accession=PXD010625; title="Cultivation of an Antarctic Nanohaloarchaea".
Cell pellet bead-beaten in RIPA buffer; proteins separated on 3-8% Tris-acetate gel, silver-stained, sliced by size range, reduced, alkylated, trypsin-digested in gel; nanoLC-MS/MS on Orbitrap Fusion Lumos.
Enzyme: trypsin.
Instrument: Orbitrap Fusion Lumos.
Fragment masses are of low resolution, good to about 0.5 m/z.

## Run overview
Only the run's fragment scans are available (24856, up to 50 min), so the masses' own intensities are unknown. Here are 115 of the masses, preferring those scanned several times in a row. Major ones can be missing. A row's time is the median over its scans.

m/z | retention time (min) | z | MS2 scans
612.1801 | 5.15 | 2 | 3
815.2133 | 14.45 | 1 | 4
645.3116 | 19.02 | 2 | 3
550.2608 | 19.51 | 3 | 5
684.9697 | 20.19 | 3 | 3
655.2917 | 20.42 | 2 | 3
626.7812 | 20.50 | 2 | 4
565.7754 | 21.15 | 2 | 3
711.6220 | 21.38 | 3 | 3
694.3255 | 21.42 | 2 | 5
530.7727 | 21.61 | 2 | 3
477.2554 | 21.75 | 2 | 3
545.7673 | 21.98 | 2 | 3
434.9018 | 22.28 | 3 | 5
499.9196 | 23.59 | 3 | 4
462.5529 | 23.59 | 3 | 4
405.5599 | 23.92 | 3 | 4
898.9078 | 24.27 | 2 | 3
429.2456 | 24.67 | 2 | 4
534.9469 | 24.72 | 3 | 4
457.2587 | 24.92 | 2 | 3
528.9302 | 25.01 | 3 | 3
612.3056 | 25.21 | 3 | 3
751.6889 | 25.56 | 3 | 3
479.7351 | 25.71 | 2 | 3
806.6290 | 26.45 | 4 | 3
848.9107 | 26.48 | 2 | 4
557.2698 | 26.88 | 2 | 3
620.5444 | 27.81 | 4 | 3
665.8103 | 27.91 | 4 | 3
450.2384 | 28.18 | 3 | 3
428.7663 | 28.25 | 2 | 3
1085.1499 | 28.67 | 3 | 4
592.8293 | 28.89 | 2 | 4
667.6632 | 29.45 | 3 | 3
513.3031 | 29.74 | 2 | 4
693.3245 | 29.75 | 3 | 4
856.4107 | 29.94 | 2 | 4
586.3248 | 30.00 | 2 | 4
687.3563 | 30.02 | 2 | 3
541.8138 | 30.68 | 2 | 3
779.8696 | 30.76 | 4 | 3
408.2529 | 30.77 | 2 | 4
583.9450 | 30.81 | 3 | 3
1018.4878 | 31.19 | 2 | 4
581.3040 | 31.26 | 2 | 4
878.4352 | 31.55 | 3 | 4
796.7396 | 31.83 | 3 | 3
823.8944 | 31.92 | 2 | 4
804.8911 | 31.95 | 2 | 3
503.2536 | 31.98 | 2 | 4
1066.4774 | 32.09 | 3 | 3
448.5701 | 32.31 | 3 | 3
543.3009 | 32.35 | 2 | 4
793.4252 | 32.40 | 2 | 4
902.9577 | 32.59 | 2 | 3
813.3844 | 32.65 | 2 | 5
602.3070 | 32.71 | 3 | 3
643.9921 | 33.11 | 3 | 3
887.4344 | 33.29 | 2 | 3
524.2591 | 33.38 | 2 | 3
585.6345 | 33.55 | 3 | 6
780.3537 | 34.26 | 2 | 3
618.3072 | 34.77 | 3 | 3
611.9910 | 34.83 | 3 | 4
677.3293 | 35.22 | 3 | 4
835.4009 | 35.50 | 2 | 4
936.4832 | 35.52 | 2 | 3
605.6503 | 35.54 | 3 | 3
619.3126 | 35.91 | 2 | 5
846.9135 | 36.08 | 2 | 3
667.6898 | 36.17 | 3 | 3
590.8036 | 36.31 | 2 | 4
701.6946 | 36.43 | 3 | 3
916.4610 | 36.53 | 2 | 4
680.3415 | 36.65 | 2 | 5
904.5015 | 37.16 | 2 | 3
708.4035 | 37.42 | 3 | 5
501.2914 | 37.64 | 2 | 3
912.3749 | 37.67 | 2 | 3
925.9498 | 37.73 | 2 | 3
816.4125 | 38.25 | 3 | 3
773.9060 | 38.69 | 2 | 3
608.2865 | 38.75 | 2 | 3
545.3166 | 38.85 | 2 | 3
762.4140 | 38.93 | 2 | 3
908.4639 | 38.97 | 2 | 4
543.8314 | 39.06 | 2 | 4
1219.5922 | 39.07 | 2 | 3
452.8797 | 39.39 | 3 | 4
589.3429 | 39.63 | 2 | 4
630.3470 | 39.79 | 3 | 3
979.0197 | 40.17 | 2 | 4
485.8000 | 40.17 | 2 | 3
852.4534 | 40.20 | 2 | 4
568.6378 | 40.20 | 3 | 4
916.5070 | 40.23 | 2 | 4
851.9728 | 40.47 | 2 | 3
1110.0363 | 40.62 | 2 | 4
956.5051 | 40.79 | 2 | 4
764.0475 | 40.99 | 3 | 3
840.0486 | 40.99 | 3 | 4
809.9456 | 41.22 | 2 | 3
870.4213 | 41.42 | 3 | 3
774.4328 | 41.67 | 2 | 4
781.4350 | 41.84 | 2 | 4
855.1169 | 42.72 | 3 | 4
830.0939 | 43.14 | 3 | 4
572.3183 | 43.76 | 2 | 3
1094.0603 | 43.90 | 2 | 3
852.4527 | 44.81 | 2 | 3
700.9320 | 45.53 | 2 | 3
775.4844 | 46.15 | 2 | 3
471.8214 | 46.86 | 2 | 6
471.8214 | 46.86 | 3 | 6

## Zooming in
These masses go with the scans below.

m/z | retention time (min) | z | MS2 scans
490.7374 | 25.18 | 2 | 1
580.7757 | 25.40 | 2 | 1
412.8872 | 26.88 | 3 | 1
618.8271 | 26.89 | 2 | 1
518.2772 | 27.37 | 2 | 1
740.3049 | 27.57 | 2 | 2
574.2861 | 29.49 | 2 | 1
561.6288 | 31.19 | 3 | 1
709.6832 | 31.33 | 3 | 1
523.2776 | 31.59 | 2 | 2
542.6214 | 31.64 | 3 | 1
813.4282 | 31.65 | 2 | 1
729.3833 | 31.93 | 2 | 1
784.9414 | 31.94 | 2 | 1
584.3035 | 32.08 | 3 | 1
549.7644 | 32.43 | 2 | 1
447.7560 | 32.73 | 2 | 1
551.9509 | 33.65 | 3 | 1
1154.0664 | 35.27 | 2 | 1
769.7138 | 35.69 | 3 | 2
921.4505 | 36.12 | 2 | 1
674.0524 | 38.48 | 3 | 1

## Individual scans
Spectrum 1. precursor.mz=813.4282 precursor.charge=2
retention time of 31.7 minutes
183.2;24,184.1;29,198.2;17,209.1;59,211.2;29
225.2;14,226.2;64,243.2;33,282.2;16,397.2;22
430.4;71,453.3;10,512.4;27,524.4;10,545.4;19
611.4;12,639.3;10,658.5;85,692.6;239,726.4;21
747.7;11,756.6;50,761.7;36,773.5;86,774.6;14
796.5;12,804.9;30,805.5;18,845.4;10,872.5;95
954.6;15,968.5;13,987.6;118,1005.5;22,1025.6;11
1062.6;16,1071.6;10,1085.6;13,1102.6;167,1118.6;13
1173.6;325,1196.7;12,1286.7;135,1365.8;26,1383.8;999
Matched peaks:
ion	m/z
y4	430.4
y5	545.4
y6	658.5
y7	773.5
y8	872.5
y9	987.6
y10	1102.6
y11	1173.6
y12	1286.7
y13	1383.8
y13 2+	692.6
b2	243.2
b4	453.3
b5	524.4
b9	968.5
b11	1196.7
y13-H2O	1365.8
b2-H2O	225.2
b2-NH3	226.2
y7 iso1	774.6
Putative IDs:
1) NKPLADDVDLDAIAR (prob. 99%)

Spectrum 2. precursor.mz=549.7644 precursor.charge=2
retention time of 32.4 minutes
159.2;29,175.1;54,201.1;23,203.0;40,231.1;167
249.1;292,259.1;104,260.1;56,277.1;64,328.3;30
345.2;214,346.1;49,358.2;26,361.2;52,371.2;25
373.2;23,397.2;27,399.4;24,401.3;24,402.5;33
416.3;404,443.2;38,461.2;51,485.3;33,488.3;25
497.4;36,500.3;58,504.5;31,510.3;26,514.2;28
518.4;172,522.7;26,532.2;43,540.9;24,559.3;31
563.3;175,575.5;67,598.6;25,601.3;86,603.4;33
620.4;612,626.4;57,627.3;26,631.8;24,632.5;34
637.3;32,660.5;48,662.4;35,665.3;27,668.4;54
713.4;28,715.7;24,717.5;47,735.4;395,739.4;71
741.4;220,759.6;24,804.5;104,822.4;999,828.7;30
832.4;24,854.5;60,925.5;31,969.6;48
Matched peaks:
ion	m/z
y1	175.1
y3	345.2
y4	416.3
y5	563.3
y6	620.4
y7	735.4
y8	822.4
y9 2+	485.3
b2	277.1
y3-NH3	328.3
y6-NH3	603.4
y8-H2O	804.5
b2-H2O	259.1
b4-H2O	461.2
b6-H2O	665.3
a2	249.1
Putative IDs:
1) EFSDGFAGLR (prob. 99%)

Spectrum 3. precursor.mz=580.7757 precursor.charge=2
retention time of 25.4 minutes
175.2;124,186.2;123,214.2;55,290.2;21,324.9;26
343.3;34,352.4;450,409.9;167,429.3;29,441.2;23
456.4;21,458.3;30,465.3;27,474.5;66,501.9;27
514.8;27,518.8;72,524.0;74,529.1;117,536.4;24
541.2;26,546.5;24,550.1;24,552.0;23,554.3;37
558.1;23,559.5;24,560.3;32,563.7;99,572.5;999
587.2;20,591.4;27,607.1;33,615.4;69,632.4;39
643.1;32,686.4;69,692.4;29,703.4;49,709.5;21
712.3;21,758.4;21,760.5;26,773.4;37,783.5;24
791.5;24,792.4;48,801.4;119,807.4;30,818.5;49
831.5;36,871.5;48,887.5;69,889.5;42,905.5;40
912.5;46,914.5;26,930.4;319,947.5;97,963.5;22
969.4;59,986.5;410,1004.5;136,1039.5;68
Matched peaks:
ion	m/z
y1	175.2
y2	290.2
y4	632.4
y5	703.4
y5 2+	352.4
y6	818.5
y6 2+	409.9
y7	947.5
b2	214.2
b3	343.3
b4	458.3
b7	871.5
b8	986.5
y3-NH3	429.3
y4-NH3	615.4
y5-NH3	686.4
y6-NH3	801.4
y7-NH3	930.4
b4-NH3	441.2
b8-NH3	969.4
a2	186.2
Putative IDs:
1) NVEDAWRDR (prob. 95%)

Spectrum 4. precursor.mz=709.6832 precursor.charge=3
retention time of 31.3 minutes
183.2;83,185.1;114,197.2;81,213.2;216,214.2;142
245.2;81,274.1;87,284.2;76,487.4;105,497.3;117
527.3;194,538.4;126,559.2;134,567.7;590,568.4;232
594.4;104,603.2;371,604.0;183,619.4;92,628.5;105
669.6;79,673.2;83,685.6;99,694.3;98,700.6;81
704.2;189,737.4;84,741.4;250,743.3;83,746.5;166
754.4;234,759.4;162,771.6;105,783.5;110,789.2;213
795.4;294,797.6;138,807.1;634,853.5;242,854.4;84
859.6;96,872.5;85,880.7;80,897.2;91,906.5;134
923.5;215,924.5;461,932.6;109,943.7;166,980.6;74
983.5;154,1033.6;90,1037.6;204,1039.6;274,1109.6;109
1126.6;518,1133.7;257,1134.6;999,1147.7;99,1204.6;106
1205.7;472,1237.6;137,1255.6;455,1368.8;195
Matched peaks:
ion	m/z
y4	527.3
y6	754.4
y7	853.5
y9	1039.6
y10	1126.6
y11	1255.6
y11 2+	628.5
y12	1368.8
y14 2+	807.1
y17 2+	943.7
b7	759.4
b8	872.5
y6-NH3	737.4
y10-NH3	1109.6
y11-H2O	1237.6
y11-H2O 2+	619.4
b5-H2O	497.3
b6-H2O	594.4
b7-H2O	741.4
Putative IDs:
1) QLSGEPFLESGEVNIHNEK (prob. 99%)

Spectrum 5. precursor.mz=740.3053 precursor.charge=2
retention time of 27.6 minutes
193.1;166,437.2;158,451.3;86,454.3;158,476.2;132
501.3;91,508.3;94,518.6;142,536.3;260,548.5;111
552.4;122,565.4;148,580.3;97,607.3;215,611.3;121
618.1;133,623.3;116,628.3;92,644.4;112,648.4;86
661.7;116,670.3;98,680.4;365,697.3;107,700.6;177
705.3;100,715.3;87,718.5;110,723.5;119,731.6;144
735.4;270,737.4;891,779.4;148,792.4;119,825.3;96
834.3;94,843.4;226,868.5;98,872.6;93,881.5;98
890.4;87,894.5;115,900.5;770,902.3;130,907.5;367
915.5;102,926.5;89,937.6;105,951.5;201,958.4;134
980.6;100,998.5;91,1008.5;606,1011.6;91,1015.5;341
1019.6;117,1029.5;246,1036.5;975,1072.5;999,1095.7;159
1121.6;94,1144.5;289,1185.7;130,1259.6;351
Matched peaks:
ion	m/z
y6	476.2
y7	623.3
y8	680.4
y9	737.4
y10	900.5
y11	1029.5
y12	1144.5
y13	1259.6
b4	451.3
b5	580.3
a2	193.1
a6	715.3
p-H2O 2+	731.6
Putative IDs:
1) GYDDEYGGFGSGGAK (prob. 99%)

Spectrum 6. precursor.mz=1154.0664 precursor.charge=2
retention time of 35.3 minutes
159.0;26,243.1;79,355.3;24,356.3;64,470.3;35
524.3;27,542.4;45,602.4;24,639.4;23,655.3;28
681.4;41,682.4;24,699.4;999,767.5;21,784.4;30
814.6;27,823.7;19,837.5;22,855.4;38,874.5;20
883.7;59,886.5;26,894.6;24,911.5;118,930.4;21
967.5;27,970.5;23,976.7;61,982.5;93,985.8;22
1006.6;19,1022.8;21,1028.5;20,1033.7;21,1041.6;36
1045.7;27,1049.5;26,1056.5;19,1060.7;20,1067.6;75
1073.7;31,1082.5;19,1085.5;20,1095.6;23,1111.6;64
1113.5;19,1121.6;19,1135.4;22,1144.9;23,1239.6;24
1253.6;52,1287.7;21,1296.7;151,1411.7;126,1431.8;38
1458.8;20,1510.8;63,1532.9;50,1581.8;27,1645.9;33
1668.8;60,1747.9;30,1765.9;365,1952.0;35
Matched peaks:
ion	m/z
y6	602.4
y7	699.4
y8	814.6
y9	911.5
y10	982.5
y11	1111.6
y12	1239.6
y13	1296.7
y14	1411.7
y15	1510.8
y16	1581.8
y17	1668.8
y18	1765.9
y18 2+	883.7
y19	1952.0
y19 2+	976.7
b2	243.1
b3	356.3
b4	542.4
b5	639.4
y7-H2O	681.4
y9-NH3	894.6
y18-H2O	1747.9
y18-H2O 2+	874.5
y19-H2O 2+	967.5
b4-H2O	524.3
immonium W	159.0
Putative IDs:
1) ELIWPSAVDGQEAPDPPSSGVR (prob. 99%)

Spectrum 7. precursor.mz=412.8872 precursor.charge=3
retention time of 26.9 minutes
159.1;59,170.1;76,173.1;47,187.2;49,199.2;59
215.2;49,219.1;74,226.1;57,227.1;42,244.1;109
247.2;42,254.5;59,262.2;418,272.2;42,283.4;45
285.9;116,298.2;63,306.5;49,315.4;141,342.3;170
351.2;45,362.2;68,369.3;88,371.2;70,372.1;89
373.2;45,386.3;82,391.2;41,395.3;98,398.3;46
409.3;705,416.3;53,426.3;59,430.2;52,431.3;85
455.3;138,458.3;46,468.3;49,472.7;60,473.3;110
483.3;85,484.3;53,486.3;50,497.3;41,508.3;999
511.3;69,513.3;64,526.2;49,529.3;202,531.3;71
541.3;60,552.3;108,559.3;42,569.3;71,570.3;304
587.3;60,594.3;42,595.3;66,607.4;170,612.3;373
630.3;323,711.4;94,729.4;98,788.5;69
Matched peaks:
ion	m/z
y2	262.2
y3	409.3
y4	508.3
y5	607.4
b5	529.3
b6	630.3
b7	729.4
y2-H2O	244.1
y3-H2O	391.2
b3-NH3	298.2
b6-H2O	612.3
b7-H2O	711.4
a4	386.3
Putative IDs:
1) AKDVDTVVFDK (prob. 99%)

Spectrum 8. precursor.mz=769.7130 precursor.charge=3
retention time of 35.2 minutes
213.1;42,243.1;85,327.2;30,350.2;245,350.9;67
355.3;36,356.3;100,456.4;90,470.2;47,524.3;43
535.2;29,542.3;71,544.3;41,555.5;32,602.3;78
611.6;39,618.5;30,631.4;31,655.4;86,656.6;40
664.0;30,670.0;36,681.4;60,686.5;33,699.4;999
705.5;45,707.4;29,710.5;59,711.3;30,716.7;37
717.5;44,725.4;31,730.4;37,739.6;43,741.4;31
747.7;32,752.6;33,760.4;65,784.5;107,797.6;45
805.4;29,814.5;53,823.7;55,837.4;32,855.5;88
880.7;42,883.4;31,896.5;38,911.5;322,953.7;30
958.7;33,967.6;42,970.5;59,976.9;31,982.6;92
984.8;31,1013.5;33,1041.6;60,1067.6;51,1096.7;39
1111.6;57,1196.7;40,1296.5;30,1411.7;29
Same neutral mass as scan 6, at another charge and at about the same time. Shared peaks include scan 6's y6, y7, y8, y9, y10, y11, y14 and y18 2+.
Matched peaks:
ion	m/z
y6	602.3
y7	699.4
y7 2+	350.2
y8	814.5
y9	911.5
y9 2+	456.4
y10	982.6
y11	1111.6
y14	1411.7
y18 2+	883.4
b2	243.1
b3	356.3
b4	542.3
b8	896.5
b11	1196.7
y7-H2O	681.4
b4-H2O	524.3
Putative IDs:
1) ELIWPSAVDGQEAPDPPSSGVR (prob. 99%)

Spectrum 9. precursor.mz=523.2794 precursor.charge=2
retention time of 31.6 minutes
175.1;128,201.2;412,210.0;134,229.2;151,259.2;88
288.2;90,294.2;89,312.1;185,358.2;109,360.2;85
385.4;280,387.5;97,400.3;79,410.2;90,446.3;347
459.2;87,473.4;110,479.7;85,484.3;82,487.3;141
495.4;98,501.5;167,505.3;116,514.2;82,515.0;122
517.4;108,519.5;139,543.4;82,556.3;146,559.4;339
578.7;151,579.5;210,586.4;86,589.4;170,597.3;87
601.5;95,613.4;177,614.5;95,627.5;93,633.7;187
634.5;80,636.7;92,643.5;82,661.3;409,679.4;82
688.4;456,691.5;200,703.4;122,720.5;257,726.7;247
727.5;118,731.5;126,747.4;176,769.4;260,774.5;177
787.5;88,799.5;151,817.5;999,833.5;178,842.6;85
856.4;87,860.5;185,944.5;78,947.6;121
Matched peaks:
ion	m/z
y1	175.1
y2	288.2
y4	446.3
y5	559.4
y6	688.4
y7	817.5
b2	229.2
b3	358.2
b4	487.3
y7-H2O	799.5
y7-H2O 2+	400.3
a2	201.2
Putative IDs:
1) DIEEISALR (prob. 90%)

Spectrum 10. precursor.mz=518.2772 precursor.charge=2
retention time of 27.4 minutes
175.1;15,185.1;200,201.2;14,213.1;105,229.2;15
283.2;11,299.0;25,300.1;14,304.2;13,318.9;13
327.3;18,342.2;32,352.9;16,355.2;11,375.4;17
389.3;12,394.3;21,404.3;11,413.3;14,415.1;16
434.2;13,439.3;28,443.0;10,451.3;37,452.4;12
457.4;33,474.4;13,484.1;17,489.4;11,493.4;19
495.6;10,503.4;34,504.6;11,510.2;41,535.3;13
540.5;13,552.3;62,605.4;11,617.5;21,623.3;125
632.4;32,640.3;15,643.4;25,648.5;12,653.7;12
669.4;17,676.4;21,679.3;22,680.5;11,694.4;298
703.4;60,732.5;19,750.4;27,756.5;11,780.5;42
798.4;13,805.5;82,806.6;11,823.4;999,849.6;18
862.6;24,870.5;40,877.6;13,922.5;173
Matched peaks:
ion	m/z
y3	451.3
y4	552.3
y5	623.3
y6	694.4
y7	823.4
y8	922.5
b2	213.1
b3	342.2
y6-H2O	676.4
y7-H2O	805.5
a2	185.1
y3 iso1	452.4
y7-H2O iso1	806.6
Putative IDs:
1) IVEAATFER (prob. 99%)

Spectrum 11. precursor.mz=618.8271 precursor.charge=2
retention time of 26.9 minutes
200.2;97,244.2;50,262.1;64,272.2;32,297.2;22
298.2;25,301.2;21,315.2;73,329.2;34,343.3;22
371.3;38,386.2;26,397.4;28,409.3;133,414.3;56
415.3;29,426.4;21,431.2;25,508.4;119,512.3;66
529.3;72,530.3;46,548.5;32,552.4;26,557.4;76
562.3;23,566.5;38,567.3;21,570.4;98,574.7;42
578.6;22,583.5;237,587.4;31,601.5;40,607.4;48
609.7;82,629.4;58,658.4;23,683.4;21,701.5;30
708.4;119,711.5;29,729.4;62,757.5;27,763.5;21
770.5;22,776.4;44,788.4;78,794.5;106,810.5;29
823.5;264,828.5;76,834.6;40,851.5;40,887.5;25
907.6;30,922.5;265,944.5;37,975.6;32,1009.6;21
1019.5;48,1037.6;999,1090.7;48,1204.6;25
Same neutral mass as scan 7, in a different charge state and at about the same time. Recurring here: scan 7's b5, b7, y2, y3, y4 and y5.
Matched peaks:
ion	m/z
y2	262.1
y3	409.3
y4	508.4
y5	607.4
y6	708.4
y7	823.5
y8	922.5
y9	1037.6
y10 2+	583.5
b2	200.2
b3	315.2
b4	414.3
b5	529.3
b7	729.4
b8	828.5
b9	975.6
b10	1090.7
y2-H2O	244.2
y9-H2O	1019.5
b3-H2O	297.2
b3-NH3	298.2
b5-NH3	512.3
b7-H2O	711.5
b8-H2O	810.5
a4	386.2
a7	701.5
p-H2O 2+	609.7
Putative IDs:
1) AKDVDTVVFDK (prob. 99%)

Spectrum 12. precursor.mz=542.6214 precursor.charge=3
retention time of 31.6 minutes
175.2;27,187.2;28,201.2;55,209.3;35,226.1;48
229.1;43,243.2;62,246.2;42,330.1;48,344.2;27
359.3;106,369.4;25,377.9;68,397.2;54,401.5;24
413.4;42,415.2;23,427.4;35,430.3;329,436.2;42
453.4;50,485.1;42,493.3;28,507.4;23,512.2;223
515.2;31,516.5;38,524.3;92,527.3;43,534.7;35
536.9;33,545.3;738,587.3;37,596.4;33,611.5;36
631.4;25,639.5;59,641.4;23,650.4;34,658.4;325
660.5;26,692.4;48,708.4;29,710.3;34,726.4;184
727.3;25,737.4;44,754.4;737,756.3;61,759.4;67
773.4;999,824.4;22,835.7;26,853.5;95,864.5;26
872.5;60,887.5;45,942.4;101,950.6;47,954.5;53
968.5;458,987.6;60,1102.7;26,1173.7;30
Same neutral mass as scan 1, at another charge and at about the same time. Shared peaks include scan 1's y5, y6, y7, y8, y9, y10, y11 and y13 2+.
Matched peaks:
ion	m/z
y1	175.2
y2	246.2
y3	359.3
y4	430.3
y5	545.3
y6	658.4
y7	773.4
y8	872.5
y9	987.6
y10	1102.7
y11	1173.7
y11 2+	587.3
y13 2+	692.4
b2	243.2
b4	453.4
b5	524.3
b6	639.5
b7	754.4
b7 2+	377.9
b8	853.5
b8 2+	427.4
b9	968.5
b14 2+	726.4
y5-H2O	527.3
y6-NH3	641.4
b2-NH3	226.1
Putative IDs:
1) NKPLADDVDLDAIAR (prob. 99%)

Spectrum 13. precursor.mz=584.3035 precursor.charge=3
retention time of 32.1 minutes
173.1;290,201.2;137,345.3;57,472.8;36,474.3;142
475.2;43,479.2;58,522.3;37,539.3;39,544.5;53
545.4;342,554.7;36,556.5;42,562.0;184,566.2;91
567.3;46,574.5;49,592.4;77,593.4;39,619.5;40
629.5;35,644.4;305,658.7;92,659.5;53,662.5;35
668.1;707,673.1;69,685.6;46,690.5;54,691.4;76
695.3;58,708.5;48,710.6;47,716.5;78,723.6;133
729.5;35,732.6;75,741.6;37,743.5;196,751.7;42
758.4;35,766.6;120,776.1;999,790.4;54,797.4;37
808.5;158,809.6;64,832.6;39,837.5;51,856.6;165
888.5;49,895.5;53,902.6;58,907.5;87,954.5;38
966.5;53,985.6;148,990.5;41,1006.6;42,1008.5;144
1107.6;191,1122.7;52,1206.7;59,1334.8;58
Matched peaks:
ion	m/z
y3	345.3
y4	474.3
y5	545.4
y6	644.4
y7	743.5
y8	856.6
y9	985.6
y10	1122.7
y10 2+	562.0
y11 2+	619.5
y12	1334.8
y12 2+	668.1
y13 2+	732.6
y14 2+	776.1
y15 2+	832.6
b2	201.2
b8	895.5
b9	1008.5
b10	1107.6
b11	1206.7
y13-H2O 2+	723.6
b9-H2O	990.5
a2 or y3 2+	173.1
y4 iso1	475.2
Putative IDs:
1) SLSEPDHELVVAELGR (prob. 99%)

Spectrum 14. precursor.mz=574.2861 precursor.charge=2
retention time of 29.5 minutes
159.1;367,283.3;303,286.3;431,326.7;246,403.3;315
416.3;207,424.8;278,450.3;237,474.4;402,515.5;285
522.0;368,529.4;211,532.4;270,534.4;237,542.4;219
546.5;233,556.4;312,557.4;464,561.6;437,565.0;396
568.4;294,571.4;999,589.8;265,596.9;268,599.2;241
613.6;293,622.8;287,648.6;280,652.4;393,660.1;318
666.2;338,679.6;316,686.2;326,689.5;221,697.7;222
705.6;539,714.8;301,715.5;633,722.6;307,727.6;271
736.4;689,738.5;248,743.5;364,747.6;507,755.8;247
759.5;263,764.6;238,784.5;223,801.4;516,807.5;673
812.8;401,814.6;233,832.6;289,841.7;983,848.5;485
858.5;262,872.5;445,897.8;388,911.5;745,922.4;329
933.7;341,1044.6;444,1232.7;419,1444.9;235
Matched peaks: none made
Putative IDs: unknown

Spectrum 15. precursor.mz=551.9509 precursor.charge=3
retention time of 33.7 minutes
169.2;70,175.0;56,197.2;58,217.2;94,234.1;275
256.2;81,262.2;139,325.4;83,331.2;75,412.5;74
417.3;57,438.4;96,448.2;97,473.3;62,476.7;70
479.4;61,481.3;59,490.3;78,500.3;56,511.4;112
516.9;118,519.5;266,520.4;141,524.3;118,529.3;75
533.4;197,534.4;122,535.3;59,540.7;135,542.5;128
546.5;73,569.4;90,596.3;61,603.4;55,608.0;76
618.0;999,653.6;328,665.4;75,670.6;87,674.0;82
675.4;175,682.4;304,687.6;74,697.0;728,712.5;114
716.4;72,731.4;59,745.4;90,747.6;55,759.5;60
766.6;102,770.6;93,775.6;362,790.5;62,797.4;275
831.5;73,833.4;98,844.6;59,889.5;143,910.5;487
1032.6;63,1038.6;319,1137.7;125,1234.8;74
Matched peaks:
ion	m/z
y3	448.2
y5	682.4
y6	797.4
y7	910.5
y8	1038.6
y9	1137.7
y9 2+	569.4
y10	1234.8
y10 2+	618.0
y11 2+	653.6
y13 2+	770.6
y5-NH3	665.4
b3-H2O	331.2
b5-NH3	500.3
b13-H2O 2+	731.4
a2	234.1
y2 or b2	262.2
y12 2+ or b12 2+	697.0
Putative IDs:
1) NFSAPVKLDYAWSR (prob. 99%)

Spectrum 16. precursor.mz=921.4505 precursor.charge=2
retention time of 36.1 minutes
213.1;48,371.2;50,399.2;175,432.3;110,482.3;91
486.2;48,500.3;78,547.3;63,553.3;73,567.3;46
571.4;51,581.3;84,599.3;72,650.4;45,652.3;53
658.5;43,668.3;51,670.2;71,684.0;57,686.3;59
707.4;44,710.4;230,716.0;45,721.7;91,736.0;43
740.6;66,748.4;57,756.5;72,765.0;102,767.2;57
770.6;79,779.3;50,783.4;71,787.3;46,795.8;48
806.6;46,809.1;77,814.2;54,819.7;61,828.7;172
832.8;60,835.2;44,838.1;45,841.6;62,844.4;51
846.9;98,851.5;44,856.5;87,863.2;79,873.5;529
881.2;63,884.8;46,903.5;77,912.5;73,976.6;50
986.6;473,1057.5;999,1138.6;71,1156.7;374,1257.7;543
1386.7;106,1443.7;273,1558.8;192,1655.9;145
Matched peaks:
ion	m/z
y4	432.3
y5	547.3
y6	710.4
y7	873.5
y8	986.6
y9	1057.5
y10	1156.7
y11	1257.7
y12	1386.7
y13	1443.7
y14	1558.8
y15	1655.9
y15 2+	828.7
b4	399.2
b7	686.3
b9	856.5
y10-H2O	1138.6
b6-H2O	567.3
b7-H2O	668.3
a4	371.2
a7	658.5
p-H2O 2+	912.5
Putative IDs:
1) VSPDGETVALYYDVTGR (prob. 99%)

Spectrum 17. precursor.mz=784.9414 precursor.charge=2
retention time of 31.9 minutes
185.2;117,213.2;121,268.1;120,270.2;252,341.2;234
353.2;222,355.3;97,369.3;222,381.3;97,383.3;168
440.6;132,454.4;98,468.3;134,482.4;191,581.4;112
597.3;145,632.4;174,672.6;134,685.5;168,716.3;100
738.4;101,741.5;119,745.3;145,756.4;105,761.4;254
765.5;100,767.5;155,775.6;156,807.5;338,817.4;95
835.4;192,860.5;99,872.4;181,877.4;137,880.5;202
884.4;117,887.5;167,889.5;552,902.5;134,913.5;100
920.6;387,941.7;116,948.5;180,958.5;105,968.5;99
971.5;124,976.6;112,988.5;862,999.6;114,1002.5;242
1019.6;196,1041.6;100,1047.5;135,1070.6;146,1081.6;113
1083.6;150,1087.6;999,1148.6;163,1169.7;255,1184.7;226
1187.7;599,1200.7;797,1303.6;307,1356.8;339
Matched peaks:
ion	m/z
y5	632.4
y6	761.4
y7	889.5
y8	988.5
y9	1087.6
y10	1200.7
y12	1356.8
b2	213.2
b3	270.2
b4	369.3
b5	482.4
b6	581.4
y7-NH3	872.4
y8-NH3	971.5
b9-NH3	920.6
a2	185.2
a4	341.2
a5	454.4
Putative IDs:
1) VLGVIVVQESQNQR (prob. 99%)

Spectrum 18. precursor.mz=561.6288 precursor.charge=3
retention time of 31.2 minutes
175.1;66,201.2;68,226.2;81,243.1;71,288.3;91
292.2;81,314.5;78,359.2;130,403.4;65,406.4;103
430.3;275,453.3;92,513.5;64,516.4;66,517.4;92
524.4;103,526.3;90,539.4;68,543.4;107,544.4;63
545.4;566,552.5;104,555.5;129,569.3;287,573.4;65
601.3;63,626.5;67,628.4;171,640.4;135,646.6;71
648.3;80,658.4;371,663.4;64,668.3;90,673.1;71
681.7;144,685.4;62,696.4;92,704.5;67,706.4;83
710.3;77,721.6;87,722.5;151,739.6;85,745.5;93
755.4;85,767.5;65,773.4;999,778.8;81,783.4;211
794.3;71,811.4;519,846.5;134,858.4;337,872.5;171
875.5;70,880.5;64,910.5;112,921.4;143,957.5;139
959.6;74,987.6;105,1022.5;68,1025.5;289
Compared with scan 12, the neutral mass is about 57.02 Da heavier. Shared peaks include scan 12's y1, y3, y4, y5, y6, y7, y8 and y9. Shifted by that mass, divided by the ion's charge: scan 12's b6 to 696.4, b7 to 811.4, b7 2+ to 406.4, b8 to 910.5, b9 to 1025.5.
Matched peaks:
ion	m/z
y1	175.1
y3	359.2
y4	430.3
y5	545.4
y6	658.4
y7	773.4
y8	872.5
y9	987.6
b2	243.1
b4	453.3
b5	524.4
b6	696.4
b7	811.4
b7 2+	406.4
b8	910.5
b9	1025.5
b9 2+	513.5
y6-H2O	640.4
b2-NH3	226.2
Putative IDs:
1) NKPLAD(+57.02)DVDLDAIAR (prob. 80%)
2) NKPLADD(+57.02)VDLDAIAR (prob. 10%)
The fragments leave the site open.

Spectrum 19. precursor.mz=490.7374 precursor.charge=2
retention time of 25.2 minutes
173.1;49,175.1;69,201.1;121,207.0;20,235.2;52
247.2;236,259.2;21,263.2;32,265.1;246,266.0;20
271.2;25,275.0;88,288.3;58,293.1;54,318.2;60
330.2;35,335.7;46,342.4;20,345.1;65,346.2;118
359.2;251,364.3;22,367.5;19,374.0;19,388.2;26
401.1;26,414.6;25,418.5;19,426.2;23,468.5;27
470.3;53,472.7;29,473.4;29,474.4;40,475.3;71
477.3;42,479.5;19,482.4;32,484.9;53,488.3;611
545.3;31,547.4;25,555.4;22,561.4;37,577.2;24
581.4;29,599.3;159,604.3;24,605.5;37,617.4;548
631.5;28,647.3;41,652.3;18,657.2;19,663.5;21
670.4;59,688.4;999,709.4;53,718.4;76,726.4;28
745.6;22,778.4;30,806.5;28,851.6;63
Matched peaks:
ion	m/z
y1	175.1
y2	288.3
y3	359.2
y4	488.3
y5	617.4
y6	688.4
b2	293.1
b7	806.5
y2-NH3	271.2
y4-H2O	470.3
y5-H2O	599.3
y6-H2O	670.4
b2-H2O	275.0
b3-H2O	346.2
b5-H2O	604.3
a2	265.1
a7	778.4
Putative IDs:
1) EYAEEALR (prob. 98%)

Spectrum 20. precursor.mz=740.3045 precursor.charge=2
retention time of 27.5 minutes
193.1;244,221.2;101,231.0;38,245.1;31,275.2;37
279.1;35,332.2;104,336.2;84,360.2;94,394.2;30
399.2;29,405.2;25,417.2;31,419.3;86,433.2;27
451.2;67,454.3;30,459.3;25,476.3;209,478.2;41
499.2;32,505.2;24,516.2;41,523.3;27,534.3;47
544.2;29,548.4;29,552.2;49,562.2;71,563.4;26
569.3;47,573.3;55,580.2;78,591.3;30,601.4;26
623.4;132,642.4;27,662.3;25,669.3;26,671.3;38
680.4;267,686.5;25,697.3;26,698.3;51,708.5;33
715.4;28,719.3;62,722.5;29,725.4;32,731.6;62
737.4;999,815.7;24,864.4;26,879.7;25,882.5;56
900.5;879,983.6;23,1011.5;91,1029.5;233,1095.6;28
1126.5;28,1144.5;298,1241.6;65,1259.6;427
The same precursor as scan 5 and at about the same time. Shared peaks include scan 5's y6, y7, y8, y9, y10, y11, y12 and y13.
Matched peaks:
ion	m/z
y3	275.2
y4	332.2
y5	419.3
y6	476.3
y7	623.4
y8	680.4
y9	737.4
y10	900.5
y11	1029.5
y12	1144.5
y13	1259.6
b2	221.2
b3	336.2
b4	451.2
b5	580.2
y6-NH3	459.3
y8-H2O	662.3
y9-H2O 2+	360.2
y10-H2O	882.5
y11-H2O	1011.5
y12-H2O	1126.5
y13-H2O	1241.6
b4-H2O	433.2
b5-H2O	562.2
a2	193.1
a5	552.2
a6	715.4
b5-H2O iso1	563.4
Putative IDs:
1) GYDDEYGGFGSGGAK (prob. 99%)

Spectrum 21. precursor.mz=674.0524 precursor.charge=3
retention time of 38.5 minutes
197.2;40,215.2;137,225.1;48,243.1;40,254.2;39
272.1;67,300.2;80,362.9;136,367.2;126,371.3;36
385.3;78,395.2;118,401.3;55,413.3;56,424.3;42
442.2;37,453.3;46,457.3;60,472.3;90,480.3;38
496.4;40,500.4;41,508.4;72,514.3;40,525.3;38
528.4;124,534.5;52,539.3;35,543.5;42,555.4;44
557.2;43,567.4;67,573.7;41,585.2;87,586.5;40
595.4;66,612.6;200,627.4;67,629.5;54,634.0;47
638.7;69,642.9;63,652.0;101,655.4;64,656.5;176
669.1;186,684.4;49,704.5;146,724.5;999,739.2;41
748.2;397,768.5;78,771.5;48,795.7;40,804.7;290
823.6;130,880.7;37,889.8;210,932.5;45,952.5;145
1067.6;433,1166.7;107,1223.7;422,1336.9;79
Matched peaks:
ion	m/z
y4	457.3
y5	528.4
y6	627.4
y7	724.5
y7 2+	362.9
y8	823.6
y9	952.5
y10	1067.6
y10 2+	534.5
y11	1166.7
y12	1223.7
y12 2+	612.6
y13	1336.9
y13 2+	669.1
y14 2+	704.5
y15 2+	748.2
y16 2+	804.7
y18 2+	889.8
b2	243.1
b3	300.2
b4	413.3
b7	684.4
y2-H2O	254.2
b2-H2O	225.1
b4-H2O	395.2
b5-H2O	508.4
b6-H2O	595.4
a2	215.2
a7	656.5
Putative IDs:
1) EIGLLSALGVDEVPVAGKPR (prob. 99%)

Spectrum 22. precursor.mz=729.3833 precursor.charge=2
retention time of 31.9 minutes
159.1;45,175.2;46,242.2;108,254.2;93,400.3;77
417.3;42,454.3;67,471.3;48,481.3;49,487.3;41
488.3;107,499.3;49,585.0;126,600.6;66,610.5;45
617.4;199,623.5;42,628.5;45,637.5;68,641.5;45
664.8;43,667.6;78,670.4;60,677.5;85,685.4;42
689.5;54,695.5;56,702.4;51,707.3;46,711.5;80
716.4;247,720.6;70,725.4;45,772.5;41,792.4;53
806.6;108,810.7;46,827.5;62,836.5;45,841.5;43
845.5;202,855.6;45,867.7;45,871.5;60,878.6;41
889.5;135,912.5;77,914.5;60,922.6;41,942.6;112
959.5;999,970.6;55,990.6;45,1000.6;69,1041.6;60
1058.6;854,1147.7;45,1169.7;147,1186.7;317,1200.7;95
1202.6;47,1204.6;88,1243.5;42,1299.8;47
Matched peaks:
ion	m/z
y1	175.2
y3	417.3
y4	488.3
y5	617.4
y6	716.4
y7	845.5
y8	959.5
y9	1058.6
y10	1186.7
y11	1299.8
b2	159.1
b5	499.3
b8	841.5
b9	970.6
y7-H2O	827.5
y10-NH3	1169.7
y10-H2O 2+	585.0
b3-H2O	254.2
b5-H2O	481.3
b7-NH3	725.4
a9 or y8-NH3	942.6
Putative IDs:
1) GTLQVNEVEALER (prob. 99%)

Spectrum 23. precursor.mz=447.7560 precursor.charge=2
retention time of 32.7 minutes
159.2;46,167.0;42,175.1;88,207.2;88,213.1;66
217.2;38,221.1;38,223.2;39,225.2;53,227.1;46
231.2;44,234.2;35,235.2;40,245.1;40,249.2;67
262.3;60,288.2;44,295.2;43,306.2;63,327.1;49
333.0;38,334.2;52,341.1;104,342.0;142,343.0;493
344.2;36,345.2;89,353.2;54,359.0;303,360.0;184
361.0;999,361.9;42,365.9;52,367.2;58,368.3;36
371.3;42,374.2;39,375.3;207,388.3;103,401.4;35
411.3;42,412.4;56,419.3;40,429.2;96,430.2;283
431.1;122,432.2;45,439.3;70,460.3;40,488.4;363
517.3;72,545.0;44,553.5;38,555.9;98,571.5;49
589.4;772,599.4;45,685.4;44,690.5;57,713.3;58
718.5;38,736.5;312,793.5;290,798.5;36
Matched peaks:
ion	m/z
y1	175.1
y2	262.3
y3	375.3
y4	488.4
y5	589.4
y6	736.5
y7	793.5
b2	159.2
b3	306.2
y6-H2O	718.5
y7-H2O 2+	388.3
b3-H2O	288.2
Putative IDs:
1) TGFTLLSR (prob. 99%)

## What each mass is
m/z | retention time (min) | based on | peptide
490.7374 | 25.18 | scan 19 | EYAEEALR
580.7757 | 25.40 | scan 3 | NVEDAWRDR
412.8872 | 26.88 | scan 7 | AKDVDTVVFDK
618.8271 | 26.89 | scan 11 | AKDVDTVVFDK
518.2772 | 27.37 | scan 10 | IVEAATFER
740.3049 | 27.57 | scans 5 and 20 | GYDDEYGGFGSGGAK
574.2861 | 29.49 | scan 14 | unlabelled
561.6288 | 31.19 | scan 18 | NKPLAD(+57.02)DVDLDAIAR (site uncertain)
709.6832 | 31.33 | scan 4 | QLSGEPFLESGEVNIHNEK
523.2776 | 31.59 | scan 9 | DIEEISALR
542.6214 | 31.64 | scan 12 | NKPLADDVDLDAIAR
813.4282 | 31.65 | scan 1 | NKPLADDVDLDAIAR
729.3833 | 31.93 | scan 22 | GTLQVNEVEALER
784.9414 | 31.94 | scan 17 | VLGVIVVQESQNQR
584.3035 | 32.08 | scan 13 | SLSEPDHELVVAELGR
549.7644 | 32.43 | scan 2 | EFSDGFAGLR
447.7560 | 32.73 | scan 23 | TGFTLLSR
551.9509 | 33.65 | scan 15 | NFSAPVKLDYAWSR
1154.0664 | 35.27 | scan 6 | ELIWPSAVDGQEAPDPPSSGVR
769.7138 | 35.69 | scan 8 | ELIWPSAVDGQEAPDPPSSGVR
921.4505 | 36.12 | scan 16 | VSPDGETVALYYDVTGR
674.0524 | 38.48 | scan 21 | EIGLLSALGVDEVPVAGKPR